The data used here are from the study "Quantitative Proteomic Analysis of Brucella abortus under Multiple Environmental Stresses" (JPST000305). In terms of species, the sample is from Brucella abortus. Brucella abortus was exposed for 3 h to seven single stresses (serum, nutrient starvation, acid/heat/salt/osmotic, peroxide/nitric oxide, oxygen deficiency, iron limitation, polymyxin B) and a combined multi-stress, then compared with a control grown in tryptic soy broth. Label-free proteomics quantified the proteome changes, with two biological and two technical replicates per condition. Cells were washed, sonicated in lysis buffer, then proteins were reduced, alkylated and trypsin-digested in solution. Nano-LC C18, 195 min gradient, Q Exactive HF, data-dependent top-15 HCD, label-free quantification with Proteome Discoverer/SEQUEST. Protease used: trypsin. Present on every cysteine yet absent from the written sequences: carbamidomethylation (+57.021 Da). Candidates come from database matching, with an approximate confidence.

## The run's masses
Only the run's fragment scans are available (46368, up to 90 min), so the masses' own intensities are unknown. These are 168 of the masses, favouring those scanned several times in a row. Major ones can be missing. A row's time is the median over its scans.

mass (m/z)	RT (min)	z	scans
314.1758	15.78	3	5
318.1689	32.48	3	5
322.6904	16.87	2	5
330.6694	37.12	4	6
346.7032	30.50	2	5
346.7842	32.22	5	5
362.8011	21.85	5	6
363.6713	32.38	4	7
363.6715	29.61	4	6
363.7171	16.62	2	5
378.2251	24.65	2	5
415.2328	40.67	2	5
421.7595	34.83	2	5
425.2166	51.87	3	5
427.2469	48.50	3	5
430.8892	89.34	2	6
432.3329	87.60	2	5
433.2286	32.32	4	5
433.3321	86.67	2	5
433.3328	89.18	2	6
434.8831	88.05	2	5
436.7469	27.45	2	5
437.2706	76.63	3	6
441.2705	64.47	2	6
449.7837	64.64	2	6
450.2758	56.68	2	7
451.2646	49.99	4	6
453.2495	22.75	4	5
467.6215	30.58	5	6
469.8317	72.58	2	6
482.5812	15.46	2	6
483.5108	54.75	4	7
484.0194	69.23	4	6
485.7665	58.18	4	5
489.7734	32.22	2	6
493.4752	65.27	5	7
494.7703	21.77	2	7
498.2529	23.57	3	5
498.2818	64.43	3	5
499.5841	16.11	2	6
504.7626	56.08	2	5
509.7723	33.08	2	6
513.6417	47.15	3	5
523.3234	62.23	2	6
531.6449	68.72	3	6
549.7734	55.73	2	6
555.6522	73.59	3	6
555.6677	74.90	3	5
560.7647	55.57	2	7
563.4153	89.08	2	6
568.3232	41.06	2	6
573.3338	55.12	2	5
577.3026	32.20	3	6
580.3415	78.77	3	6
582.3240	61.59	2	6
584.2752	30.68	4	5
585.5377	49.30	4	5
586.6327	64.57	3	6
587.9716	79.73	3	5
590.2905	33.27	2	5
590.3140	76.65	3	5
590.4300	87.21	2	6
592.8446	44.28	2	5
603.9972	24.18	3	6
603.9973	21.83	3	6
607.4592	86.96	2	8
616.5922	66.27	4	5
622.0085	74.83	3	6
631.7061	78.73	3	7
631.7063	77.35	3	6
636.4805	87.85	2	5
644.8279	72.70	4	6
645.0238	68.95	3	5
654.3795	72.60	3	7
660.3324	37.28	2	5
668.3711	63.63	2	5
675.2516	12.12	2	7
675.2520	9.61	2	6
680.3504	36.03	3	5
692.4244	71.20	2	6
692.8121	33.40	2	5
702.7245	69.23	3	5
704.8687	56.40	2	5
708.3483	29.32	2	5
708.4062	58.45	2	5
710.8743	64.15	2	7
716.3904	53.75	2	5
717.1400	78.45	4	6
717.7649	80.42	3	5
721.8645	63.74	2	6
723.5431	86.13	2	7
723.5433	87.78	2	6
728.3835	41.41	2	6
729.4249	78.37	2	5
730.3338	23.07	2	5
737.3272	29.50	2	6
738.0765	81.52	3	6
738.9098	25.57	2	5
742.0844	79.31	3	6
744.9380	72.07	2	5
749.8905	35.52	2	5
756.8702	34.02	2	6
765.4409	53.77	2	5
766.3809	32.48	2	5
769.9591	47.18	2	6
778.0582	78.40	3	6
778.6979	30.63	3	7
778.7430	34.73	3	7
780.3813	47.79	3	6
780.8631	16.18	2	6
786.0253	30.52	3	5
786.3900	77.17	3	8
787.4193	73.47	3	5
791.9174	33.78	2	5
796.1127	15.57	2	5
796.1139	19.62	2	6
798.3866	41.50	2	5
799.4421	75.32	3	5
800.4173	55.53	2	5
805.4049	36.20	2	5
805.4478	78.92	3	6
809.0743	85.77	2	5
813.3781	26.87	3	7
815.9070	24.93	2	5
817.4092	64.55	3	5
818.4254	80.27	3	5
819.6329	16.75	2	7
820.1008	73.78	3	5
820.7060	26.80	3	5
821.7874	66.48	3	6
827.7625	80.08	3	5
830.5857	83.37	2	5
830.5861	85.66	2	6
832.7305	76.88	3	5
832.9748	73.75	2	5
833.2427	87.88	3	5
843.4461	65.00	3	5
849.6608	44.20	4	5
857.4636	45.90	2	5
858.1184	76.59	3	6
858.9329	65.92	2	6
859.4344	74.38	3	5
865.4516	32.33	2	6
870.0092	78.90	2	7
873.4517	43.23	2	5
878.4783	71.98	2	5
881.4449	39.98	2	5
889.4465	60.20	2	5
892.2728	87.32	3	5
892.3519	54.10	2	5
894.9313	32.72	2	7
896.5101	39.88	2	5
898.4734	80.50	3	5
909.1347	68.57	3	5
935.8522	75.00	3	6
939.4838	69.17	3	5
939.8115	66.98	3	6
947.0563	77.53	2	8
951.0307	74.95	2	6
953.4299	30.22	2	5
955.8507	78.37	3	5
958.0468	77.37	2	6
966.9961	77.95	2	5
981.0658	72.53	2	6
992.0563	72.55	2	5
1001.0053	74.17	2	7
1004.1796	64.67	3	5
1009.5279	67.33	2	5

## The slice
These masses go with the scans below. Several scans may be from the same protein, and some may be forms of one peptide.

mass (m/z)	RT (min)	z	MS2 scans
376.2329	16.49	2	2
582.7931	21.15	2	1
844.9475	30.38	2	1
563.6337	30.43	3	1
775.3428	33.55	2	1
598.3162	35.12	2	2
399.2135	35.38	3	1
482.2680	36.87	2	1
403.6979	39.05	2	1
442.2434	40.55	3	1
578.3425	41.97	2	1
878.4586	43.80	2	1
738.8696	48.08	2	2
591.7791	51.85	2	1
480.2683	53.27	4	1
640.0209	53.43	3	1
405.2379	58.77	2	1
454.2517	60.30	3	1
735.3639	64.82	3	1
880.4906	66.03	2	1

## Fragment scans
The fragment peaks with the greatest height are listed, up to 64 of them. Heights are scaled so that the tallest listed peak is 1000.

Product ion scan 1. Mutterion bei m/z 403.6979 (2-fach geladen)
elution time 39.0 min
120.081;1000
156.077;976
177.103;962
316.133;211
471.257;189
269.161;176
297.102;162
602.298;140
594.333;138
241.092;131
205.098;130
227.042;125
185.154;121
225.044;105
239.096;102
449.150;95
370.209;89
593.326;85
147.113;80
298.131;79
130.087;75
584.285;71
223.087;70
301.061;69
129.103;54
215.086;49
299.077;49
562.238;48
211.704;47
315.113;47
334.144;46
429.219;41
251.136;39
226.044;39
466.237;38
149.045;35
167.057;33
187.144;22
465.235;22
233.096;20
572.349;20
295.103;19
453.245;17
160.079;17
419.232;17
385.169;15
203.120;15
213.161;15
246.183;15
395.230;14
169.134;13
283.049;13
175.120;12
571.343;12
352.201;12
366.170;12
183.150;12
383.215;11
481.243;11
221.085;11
Leading candidate: no reliable match

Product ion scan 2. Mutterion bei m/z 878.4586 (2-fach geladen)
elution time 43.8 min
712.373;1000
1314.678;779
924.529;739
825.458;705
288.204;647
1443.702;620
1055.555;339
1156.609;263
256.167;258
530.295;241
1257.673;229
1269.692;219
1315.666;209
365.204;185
Leading candidate: LAQEGTTMVIATHDLR, near certain
From: Amino acid ABC transporter, ATP-binding protein (BruAb2_0545, Q578H2)
Peak assignments: 712.373: y6, 1314.678: y12, 924.529: y8, 825.458: y7, 288.204: y2, 1443.702: y13, 1055.555: y9, 1156.609: y10, 1257.673: y11

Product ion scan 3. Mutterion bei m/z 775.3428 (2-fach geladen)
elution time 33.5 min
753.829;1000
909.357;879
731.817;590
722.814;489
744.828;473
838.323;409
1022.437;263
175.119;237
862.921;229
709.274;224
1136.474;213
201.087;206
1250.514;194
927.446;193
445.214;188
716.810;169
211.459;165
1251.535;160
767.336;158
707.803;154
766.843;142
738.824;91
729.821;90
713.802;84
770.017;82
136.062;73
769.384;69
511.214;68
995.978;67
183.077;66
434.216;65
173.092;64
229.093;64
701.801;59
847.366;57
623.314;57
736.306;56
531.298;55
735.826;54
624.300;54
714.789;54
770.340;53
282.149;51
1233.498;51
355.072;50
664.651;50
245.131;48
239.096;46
Leading candidate: EAVNNLAECDCVR, near certain
From: BioF2-like acetyltransferase domain-containing protein (BruAb1_1923, Q57AV2)
Peak assignments: 909.357: y7, 838.323: y6, 1022.437: y8, 175.119: y1, 709.274: y5, 1136.474: y9, 201.087: b2, 1250.514: y10, 511.214: b5-NH3, 183.077: b2-H2O, 434.216: y3, 173.092: a2, 701.801: y12-H2O^2, 623.314: b6-H2O, 624.300: b6-NH3, 282.149: b3-H2O, 1233.498: y10-NH3

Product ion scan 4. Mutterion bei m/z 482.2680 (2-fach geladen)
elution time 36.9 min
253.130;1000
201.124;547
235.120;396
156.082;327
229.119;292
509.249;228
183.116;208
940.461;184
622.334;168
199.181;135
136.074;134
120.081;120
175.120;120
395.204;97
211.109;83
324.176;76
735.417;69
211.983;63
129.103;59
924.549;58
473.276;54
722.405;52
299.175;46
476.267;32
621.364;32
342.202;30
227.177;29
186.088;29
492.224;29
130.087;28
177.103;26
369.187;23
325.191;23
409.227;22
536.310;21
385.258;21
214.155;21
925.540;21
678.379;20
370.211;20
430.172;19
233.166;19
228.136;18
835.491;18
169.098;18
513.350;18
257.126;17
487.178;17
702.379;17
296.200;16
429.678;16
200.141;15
Leading candidate: EVLLNAAPH, near certain
From: D-erythritol 1-phosphate dehydrogenase (eryB, Q2YIQ2)
Peak assignments: 253.130: y2, 201.124: a2, 235.120: y2-H2O, 229.119: b2, 509.249: y5, 622.334: y6, 199.181: int. LL-CO, 395.204: y4, 211.109: b2-H2O, 735.417: y7, 299.175: int. LNA, 342.202: b3, 227.177: int. LL, 186.088: int. NA, 492.224: y5-NH3, 370.211: int. LNAA, 228.136: int. LN, 169.098: int. AP, 257.126: int. NAA, 200.141: int. LN-CO

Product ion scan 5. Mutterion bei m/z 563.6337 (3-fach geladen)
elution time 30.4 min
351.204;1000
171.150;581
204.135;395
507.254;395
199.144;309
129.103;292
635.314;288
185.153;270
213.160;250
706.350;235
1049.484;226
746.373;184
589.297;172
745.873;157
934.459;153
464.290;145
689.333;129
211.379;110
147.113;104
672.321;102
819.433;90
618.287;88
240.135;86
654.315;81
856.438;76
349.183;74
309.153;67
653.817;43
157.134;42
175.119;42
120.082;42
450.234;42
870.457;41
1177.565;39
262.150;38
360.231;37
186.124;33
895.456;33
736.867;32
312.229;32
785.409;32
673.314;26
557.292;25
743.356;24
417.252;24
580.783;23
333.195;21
Leading candidate: VVLAEKDDLAQGTSSR, near certain
From: D-erythritol 1-phosphate dehydrogenase (eryB, Q2YIQ2)
Peak assignments: 171.150: a2, 507.254: y5, 199.144: b2, 635.314: y6, 213.160: int. VL, 706.350: y7, 1049.484: y10, 746.373: y14^2 13C, 589.297: y11^2, 745.873: y14^2, 934.459: y9, 689.333: y13^2, 819.433: y8, 618.287: y6-NH3, 349.183: y3, 309.153: y6-H2O^2, 653.817: y12^2, 175.119: y1, 450.234: y4, 870.457: b8, 1177.565: y11, 262.150: y2, 736.867: y14-H2O^2, 312.229: b3, 580.783: y11-NH3^2

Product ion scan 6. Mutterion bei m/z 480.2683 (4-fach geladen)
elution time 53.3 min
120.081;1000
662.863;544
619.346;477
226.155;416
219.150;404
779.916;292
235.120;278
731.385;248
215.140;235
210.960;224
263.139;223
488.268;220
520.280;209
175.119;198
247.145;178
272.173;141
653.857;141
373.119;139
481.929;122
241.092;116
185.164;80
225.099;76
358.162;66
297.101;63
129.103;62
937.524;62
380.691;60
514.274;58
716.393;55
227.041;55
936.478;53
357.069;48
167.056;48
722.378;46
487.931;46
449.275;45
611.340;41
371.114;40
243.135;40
Leading candidate: FVLPHSPQDRPAWLVR, very likely
From: D-erythritol 1-phosphate dehydrogenase (eryB, Q2YIQ2)
Peak assignments: 120.081: F immonium, 662.863: y11^2, 619.346: y10^2, 219.150: a2, 779.916: y13^2, 235.120: int. PH, 731.385: y12^2, 520.280: y13^3, 175.119: y1, 247.145: b2, 653.857: y11-H2O^2, 225.099: int. HS, 722.378: y12-H2O^2, 487.931: y12^3, 449.275: y7^2

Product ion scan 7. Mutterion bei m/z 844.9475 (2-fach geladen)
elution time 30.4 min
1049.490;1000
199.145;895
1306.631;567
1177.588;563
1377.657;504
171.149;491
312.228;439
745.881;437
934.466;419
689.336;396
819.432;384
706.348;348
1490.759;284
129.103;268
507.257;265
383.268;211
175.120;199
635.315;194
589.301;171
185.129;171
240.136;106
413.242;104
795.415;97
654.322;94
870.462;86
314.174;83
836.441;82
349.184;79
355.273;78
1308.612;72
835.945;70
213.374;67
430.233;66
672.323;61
Same neutral mass as scan 5, in a different charge state and at about the same time. The peaks in common include that scan's y7, y8, y9, y10, y11, y11^2, y13^2 and y14^2.
Leading candidate: VVLAEKDDLAQGTSSR, near certain
From: D-erythritol 1-phosphate dehydrogenase (eryB, Q2YIQ2)
Peak assignments: 1049.490: y10, 199.145: b2, 1306.631: y12, 1177.588: y11, 1377.657: y13, 171.149: a2, 312.228: b3, 745.881: y14^2, 934.466: y9, 689.336: y13^2, 819.432: y8, 706.348: y7, 1490.759: y14, 507.257: y5, 383.268: b4, 175.120: y1, 635.315: y6, 589.301: y11^2, 185.129: int. LA, 413.242: int. VLAE, 795.415: y15^2, 870.462: b8, 314.174: int. LAE, 836.441: prec-NH3^2, 349.184: y3, 355.273: a4, 835.945: prec-H2O^2

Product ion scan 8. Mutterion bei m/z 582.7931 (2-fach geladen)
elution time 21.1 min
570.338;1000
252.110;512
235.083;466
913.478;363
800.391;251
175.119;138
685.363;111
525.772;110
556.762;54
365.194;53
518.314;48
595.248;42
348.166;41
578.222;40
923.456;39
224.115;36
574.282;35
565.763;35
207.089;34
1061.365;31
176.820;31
Leading candidate: NHLDDPNIAR, near certain
From: BioF2-like acetyltransferase domain-containing protein (BruAb1_1923, Q57AV2)
Peak assignments: 570.338: y5, 252.110: b2, 235.083: b2-NH3, 913.478: y8, 800.391: y7, 175.119: y1, 685.363: y6, 525.772: y9^2, 365.194: b3, 595.248: b5, 348.166: b3-NH3, 578.222: b5-NH3, 224.115: a2, 574.282: prec-NH3^2

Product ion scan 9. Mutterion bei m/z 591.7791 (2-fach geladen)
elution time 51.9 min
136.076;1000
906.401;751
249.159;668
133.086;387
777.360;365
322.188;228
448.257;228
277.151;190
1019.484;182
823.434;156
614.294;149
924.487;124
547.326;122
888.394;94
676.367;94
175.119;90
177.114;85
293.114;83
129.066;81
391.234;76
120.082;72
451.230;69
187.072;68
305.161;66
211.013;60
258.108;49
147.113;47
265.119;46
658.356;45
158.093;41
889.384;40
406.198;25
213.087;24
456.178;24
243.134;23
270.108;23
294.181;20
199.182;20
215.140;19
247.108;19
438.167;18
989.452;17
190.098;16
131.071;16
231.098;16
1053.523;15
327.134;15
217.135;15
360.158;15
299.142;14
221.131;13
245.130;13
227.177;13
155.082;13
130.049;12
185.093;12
Leading candidate: YLEYYEFR, near certain
From: D-erythritol 1-phosphate dehydrogenase (eryB, Q2YIQ2)
Peak assignments: 136.076: Y immonium, 906.401: y6, 249.159: a2, 777.360: y5, 322.188: y2, 1019.484: y7, 614.294: y4, 888.394: y6-H2O, 175.119: y1, 293.114: int. EY, 120.082: F immonium, 451.230: y3, 305.161: y2-NH3, 265.119: int. EY-CO, 158.093: y1-NH3, 406.198: b3, 456.178: int. EYY, 243.134: int. LE, 215.140: int. LE-CO, 438.167: int. EYY-H2O, 327.134: int. YY, 299.142: int. YY-CO
Probably co-isolated: AGETFEVGPFK (2+), giving 129.066: b2, 147.113: y1, 258.108: b3, 294.181: y2, 391.234: y3, 448.257: y4, 547.326: y5, 676.367: y6, 823.434: y7, 924.487: y8, 1053.523: y9

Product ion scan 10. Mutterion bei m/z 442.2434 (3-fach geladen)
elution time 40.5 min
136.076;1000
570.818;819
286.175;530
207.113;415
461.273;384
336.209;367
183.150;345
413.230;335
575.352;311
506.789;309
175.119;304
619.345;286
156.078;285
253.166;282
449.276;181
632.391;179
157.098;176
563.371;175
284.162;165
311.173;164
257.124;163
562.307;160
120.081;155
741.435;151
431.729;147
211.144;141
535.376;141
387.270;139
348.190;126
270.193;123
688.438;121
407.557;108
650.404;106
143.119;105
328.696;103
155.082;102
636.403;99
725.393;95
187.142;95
Against scan 6, this peptide measures about 593.34 Da lighter. The peaks in common include scan 6's y1, y7^2 and y10^2.
Leading candidate: SPQDRPAWLVR, near certain
From: D-erythritol 1-phosphate dehydrogenase (eryB, Q2YIQ2)
Peak assignments: 570.818: y9^2, 413.230: y10^3, 506.789: y8^2, 175.119: y1, 619.345: y10^2, 449.276: y7^2, 157.098: a2, 562.307: y9-NH3^2, 741.435: y6, 387.270: y3

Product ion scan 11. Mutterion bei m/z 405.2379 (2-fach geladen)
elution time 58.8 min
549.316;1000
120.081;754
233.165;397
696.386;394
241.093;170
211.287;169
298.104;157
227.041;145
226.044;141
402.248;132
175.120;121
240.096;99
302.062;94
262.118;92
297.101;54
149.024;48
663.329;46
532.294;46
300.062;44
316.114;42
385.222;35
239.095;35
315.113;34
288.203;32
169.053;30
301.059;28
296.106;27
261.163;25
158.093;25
Leading candidate: no peptide assigned

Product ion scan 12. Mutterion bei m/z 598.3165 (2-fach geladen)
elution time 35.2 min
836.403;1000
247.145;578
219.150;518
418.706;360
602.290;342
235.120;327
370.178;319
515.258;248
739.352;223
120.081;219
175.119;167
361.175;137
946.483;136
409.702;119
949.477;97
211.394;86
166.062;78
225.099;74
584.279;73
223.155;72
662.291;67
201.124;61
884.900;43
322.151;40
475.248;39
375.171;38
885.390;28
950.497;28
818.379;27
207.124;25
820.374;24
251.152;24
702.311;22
Compared with scan 6, this peptide measures about 722.43 Da lighter. Recurring here: that scan's b2 and y1. Moved by the same mass, divided by the ion's charge: scan 6's y12^2 to 370.178 (y6^2 here), y13^2 to 418.706 (y7^2 here).
Leading candidate: FVLPHSPQDR, near certain
From: D-erythritol 1-phosphate dehydrogenase (eryB, Q2YIQ2)
Peak assignments: 836.403: y7, 247.145: b2, 219.150: a2, 418.706: y7^2, 602.290: y5, 235.120: int. PH, 370.178: y6^2, 515.258: y4, 739.352: y6, 120.081: F immonium, 175.119: y1, 361.175: y6-H2O^2, 409.702: y7-H2O^2, 225.099: int. HS, 584.279: y5-H2O, 662.291: int. PHSPQD, 322.151: int. PHS, 475.248: y8^2, 207.124: int. PH-CO

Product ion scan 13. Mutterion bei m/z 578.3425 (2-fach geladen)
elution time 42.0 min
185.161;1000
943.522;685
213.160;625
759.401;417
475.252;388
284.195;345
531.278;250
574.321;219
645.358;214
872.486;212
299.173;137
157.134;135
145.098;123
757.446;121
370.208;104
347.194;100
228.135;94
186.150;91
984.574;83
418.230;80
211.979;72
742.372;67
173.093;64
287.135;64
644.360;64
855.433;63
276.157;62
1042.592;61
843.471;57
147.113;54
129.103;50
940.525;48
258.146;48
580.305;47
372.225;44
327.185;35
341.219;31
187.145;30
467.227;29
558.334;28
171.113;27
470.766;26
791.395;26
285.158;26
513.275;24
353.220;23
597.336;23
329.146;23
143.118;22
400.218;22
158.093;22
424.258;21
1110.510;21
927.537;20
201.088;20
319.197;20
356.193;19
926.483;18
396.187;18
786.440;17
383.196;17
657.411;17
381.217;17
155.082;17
Leading candidate: LVALNAVGAAEK, near certain
From: D-erythritol 1-phosphate dehydrogenase (eryB, Q2YIQ2)
Peak assignments: 943.522: y10, 213.160: b2, 759.401: y8, 475.252: y5, 284.195: b3, 574.321: y6, 645.358: y7, 872.486: y9, 299.173: int. ALN, 370.208: int. ALNA, 347.194: y3, 228.135: int. LN, 418.230: y4, 742.372: y8-NH3, 173.093: int. AE-CO, 276.157: y2, 1042.592: y11, 147.113: y1, 129.103: y1-H2O, 258.146: y2-H2O, 171.113: int. VA, 285.158: int. NAV, 329.146: int. GAAE, 143.118: int. VA-CO, 400.218: y4-H2O, 201.088: int. AE

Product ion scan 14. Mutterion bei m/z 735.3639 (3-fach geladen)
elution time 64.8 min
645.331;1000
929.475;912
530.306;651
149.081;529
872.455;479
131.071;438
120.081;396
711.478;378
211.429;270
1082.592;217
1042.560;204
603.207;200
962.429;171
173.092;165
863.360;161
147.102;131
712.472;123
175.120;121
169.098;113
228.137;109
Leading candidate: AEPETCDLFVIGGGIN[Deamidated]GAGVAR, very likely
From: D-erythritol 1-phosphate dehydrogenase (eryB, Q2YIQ2)
Peak assignments: 645.331: y7, 929.475: y11, 530.306: y6, 872.455: y10, 120.081: F immonium, 1042.560: y12, 603.207: int. PETCD, 173.092: a2, 175.120: y1

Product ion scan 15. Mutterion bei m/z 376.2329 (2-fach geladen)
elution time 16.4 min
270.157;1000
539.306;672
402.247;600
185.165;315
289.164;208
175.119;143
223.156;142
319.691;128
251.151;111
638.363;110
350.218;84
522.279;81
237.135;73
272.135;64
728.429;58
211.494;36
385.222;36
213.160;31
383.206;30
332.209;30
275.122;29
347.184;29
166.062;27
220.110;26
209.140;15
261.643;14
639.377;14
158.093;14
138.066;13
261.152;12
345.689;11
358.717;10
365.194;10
Leading candidate: LVHGGLR, near certain
From: D-erythritol 1-phosphate dehydrogenase (eryB, Q2YIQ2)
Peak assignments: 270.157: y5^2, 539.306: y5, 402.247: y4, 185.165: a2, 175.119: y1, 319.691: y6^2, 350.218: b3, 522.279: y5-NH3, 237.135: int. VH, 385.222: y4-NH3, 213.160: b2, 332.209: b3-H2O, 209.140: int. VH-CO, 261.643: y5-NH3^2, 158.093: y1-NH3, 365.194: int. HGGL

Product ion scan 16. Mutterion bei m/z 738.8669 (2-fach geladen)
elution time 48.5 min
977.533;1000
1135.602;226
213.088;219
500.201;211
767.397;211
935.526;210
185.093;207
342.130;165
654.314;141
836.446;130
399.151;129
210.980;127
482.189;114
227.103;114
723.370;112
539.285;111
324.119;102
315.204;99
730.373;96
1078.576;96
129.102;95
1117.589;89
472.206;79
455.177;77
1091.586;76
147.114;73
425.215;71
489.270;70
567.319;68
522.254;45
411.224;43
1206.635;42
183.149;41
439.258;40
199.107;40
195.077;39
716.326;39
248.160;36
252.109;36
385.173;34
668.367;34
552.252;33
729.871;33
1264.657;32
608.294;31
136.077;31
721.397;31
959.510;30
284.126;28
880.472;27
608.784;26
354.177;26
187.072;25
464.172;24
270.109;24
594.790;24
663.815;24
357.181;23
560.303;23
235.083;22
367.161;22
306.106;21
Leading candidate: DPEGTPILDQYTK, near certain
From: D-erythritol 1-phosphate dehydrogenase (eryB, Q2YIQ2)
Peak assignments: 977.533: y8, 1135.602: y10, 213.088: b2, 500.201: b5, 767.397: y6, 185.093: a2, 342.130: b3, 654.314: y5, 399.151: b4, 482.189: b5-H2O, 227.103: int. PE, 539.285: y4, 324.119: b3-H2O, 1078.576: y9, 129.102: y1-H2O, 1117.589: y10-H2O, 472.206: a5, 147.114: y1, 489.270: y8^2, 567.319: int. PILDQ, 522.254: y4-NH3, 411.224: y3, 439.258: int. PILD, 199.107: int. TP, 195.077: b2-H2O, 248.160: y2, 385.173: int. PEGT, 729.871: prec-H2O^2, 1264.657: y11, 136.077: Y immonium, 959.510: y8-H2O, 284.126: int. PEG, 880.472: y7, 187.072: int. EG

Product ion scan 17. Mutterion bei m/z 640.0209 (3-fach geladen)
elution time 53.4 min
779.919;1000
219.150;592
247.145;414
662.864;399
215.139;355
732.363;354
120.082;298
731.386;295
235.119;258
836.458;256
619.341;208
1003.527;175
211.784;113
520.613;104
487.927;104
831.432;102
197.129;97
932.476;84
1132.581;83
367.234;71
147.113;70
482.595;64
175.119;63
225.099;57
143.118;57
Same neutral mass as scan 6, at another charge and at about the same time. Shared peaks include that scan's b2, y1, y10^2, y11^2, y12^2 and y13^2.
Leading candidate: FVLPHSPQDRPAWLVR, very likely
From: D-erythritol 1-phosphate dehydrogenase (eryB, Q2YIQ2)
Peak assignments: 779.919: y13^2, 219.150: a2, 247.145: b2, 662.864: y11^2, 120.082: F immonium, 731.386: y12^2, 235.119: int. PH, 836.458: y14^2, 619.341: y10^2, 175.119: y1, 225.099: int. HS

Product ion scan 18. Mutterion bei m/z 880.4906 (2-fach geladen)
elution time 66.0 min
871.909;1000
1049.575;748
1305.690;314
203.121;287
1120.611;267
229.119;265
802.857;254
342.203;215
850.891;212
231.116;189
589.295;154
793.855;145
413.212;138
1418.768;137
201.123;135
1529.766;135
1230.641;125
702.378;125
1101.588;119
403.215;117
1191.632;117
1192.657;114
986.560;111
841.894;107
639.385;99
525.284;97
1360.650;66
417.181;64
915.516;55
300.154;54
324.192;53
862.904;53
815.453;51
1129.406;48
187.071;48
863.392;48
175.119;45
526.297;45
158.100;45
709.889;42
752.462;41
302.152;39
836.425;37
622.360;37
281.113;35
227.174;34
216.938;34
Relative to scan 4, this peptide measures about 796.45 Da heavier. Shared peaks include scan 4's b2 and b3. Moved by the same mass: scan 4's y2 to 1049.575 (y8 here), y4 to 1191.632 (y10 here), y5 to 1305.690 (y11 here), y6 to 1418.768 (y12 here).
Leading candidate: EVLLNAAPHIIWPMR, near certain
From: D-erythritol 1-phosphate dehydrogenase (eryB, Q2YIQ2)
Peak assignments: 1049.575: y8, 1305.690: y11, 1120.611: y9, 229.119: b2, 342.203: b3, 589.295: y4, 1418.768: y12, 201.123: a2, 702.378: y5, 403.215: y3, 1191.632: y10, 525.284: y8^2, 324.192: b3-H2O, 815.453: y6, 175.119: y1, 709.889: y12^2, 622.360: b6-H2O, 227.174: int. LL
Probably co-isolated: MVADLEDAYILLHEK (2+), giving 231.116: b2, 302.152: b3, 413.212: y3, 417.181: b4, 526.297: y4, 639.385: y5, 752.462: y6, 1101.588: y9, 1230.641: y10

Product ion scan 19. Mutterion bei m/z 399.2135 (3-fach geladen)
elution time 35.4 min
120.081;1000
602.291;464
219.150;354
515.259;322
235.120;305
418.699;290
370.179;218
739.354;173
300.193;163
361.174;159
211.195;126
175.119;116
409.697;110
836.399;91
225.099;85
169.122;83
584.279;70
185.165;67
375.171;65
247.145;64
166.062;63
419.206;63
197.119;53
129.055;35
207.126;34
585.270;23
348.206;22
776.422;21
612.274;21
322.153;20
The same neutral mass as scan 12, at another charge and at about the same time. Shared peaks include scan 12's b2, y1, y4, y5, y6, y6^2, y7 and y7^2.
Leading candidate: FVLPHSPQDR, near certain
From: D-erythritol 1-phosphate dehydrogenase (eryB, Q2YIQ2)
Peak assignments: 120.081: F immonium, 602.291: y5, 219.150: a2, 515.259: y4, 235.120: int. PH, 418.699: y7^2, 370.179: y6^2, 739.354: y6, 361.174: y6-H2O^2, 175.119: y1, 409.697: y7-H2O^2, 836.399: y7, 225.099: int. HS, 584.279: y5-H2O, 247.145: b2, 419.206: int. PHSP, 207.126: int. PH-CO, 585.270: y5-NH3, 348.206: int. LPH, 322.153: int. PHS

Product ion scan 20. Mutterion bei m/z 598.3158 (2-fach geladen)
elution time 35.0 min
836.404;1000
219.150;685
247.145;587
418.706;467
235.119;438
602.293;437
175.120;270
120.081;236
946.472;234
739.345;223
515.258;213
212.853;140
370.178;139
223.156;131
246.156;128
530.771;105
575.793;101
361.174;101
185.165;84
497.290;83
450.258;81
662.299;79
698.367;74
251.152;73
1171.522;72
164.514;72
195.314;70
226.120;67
The same precursor as scan 12 and at about the same time. Recurring here: that scan's b2, y1, y4, y5, y6, y6^2, y7 and y7^2.
Leading candidate: FVLPHSPQDR, near certain
From: D-erythritol 1-phosphate dehydrogenase (eryB, Q2YIQ2)
Peak assignments: 836.404: y7, 219.150: a2, 247.145: b2, 418.706: y7^2, 235.119: int. PH, 602.293: y5, 175.120: y1, 120.081: F immonium, 739.345: y6, 515.258: y4, 370.178: y6^2, 361.174: y6-H2O^2, 226.120: int. PQ

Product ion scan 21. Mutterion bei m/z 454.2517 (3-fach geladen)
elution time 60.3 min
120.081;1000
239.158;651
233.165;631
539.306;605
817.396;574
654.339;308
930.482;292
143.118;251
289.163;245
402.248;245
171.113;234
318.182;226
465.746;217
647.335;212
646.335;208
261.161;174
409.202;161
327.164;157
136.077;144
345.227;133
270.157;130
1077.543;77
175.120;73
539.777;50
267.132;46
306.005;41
Leading candidate: LGLFLYDHLGGR, near certain
From: D-erythritol 1-phosphate dehydrogenase (eryB, Q2YIQ2)
Peak assignments: 120.081: F immonium, 233.165: int. LF-CO, 539.306: y5, 817.396: y7, 654.339: y6, 930.482: y8, 143.118: a2, 289.163: y3, 402.248: y4, 171.113: b2, 318.182: int. GLF, 465.746: y8^2, 261.161: int. LF, 409.202: y7^2, 136.077: Y immonium, 270.157: y5^2, 1077.543: y9, 175.120: y1

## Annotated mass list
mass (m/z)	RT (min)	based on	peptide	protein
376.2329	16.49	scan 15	LVHGGLR	eryB
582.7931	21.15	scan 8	NHLDDPNIAR	BioF2-like acetyltransferase domain-containing protein (Q57AV2)
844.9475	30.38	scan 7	VVLAEKDDLAQGTSSR	eryB
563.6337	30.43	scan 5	VVLAEKDDLAQGTSSR	eryB
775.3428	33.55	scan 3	EAVNNLAECDCVR	BioF2-like acetyltransferase domain-containing protein (Q57AV2)
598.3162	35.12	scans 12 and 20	FVLPHSPQDR	eryB
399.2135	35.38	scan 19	FVLPHSPQDR	eryB
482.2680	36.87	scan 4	EVLLNAAPH	eryB
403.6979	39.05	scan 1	unknown	-
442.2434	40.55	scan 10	SPQDRPAWLVR	eryB
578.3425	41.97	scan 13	LVALNAVGAAEK	eryB
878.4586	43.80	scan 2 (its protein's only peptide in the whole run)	LAQEGTTMVIATHDLR	Amino acid ABC transporter, ATP-binding protein (Q578H2) (rests on one peptide)
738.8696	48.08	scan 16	DPEGTPILDQYTK	eryB
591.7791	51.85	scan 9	YLEYYEFR	eryB
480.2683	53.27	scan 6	FVLPHSPQDRPAWLVR	eryB
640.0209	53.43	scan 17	FVLPHSPQDRPAWLVR	eryB
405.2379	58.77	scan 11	unknown	-
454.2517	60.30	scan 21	LGLFLYDHLGGR	eryB
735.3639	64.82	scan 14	AEPETCDLFVIGGGIN[Deamidated]GAGVAR	eryB
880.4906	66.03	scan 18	EVLLNAAPHIIWPMR	eryB

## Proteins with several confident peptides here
- Scans 3 and 8: 2 peptides of BioF2-like acetyltransferase domain-containing protein (BruAb1_1923, Q57AV2). These scans cover residues 289-301 and 351-360 of its 428 residues.
- Scans 4, 5, 6, 7, 9, 10, 12, 13, 14, 15, 16, 17, 18, 19, 20 and 21: 12 peptides of D-erythritol 1-phosphate dehydrogenase (eryB, Q2YIQ2). These scans cover residues 2-23, 32-47, 51-65, 75-117, 131-143 and 157-168 of its 502 residues.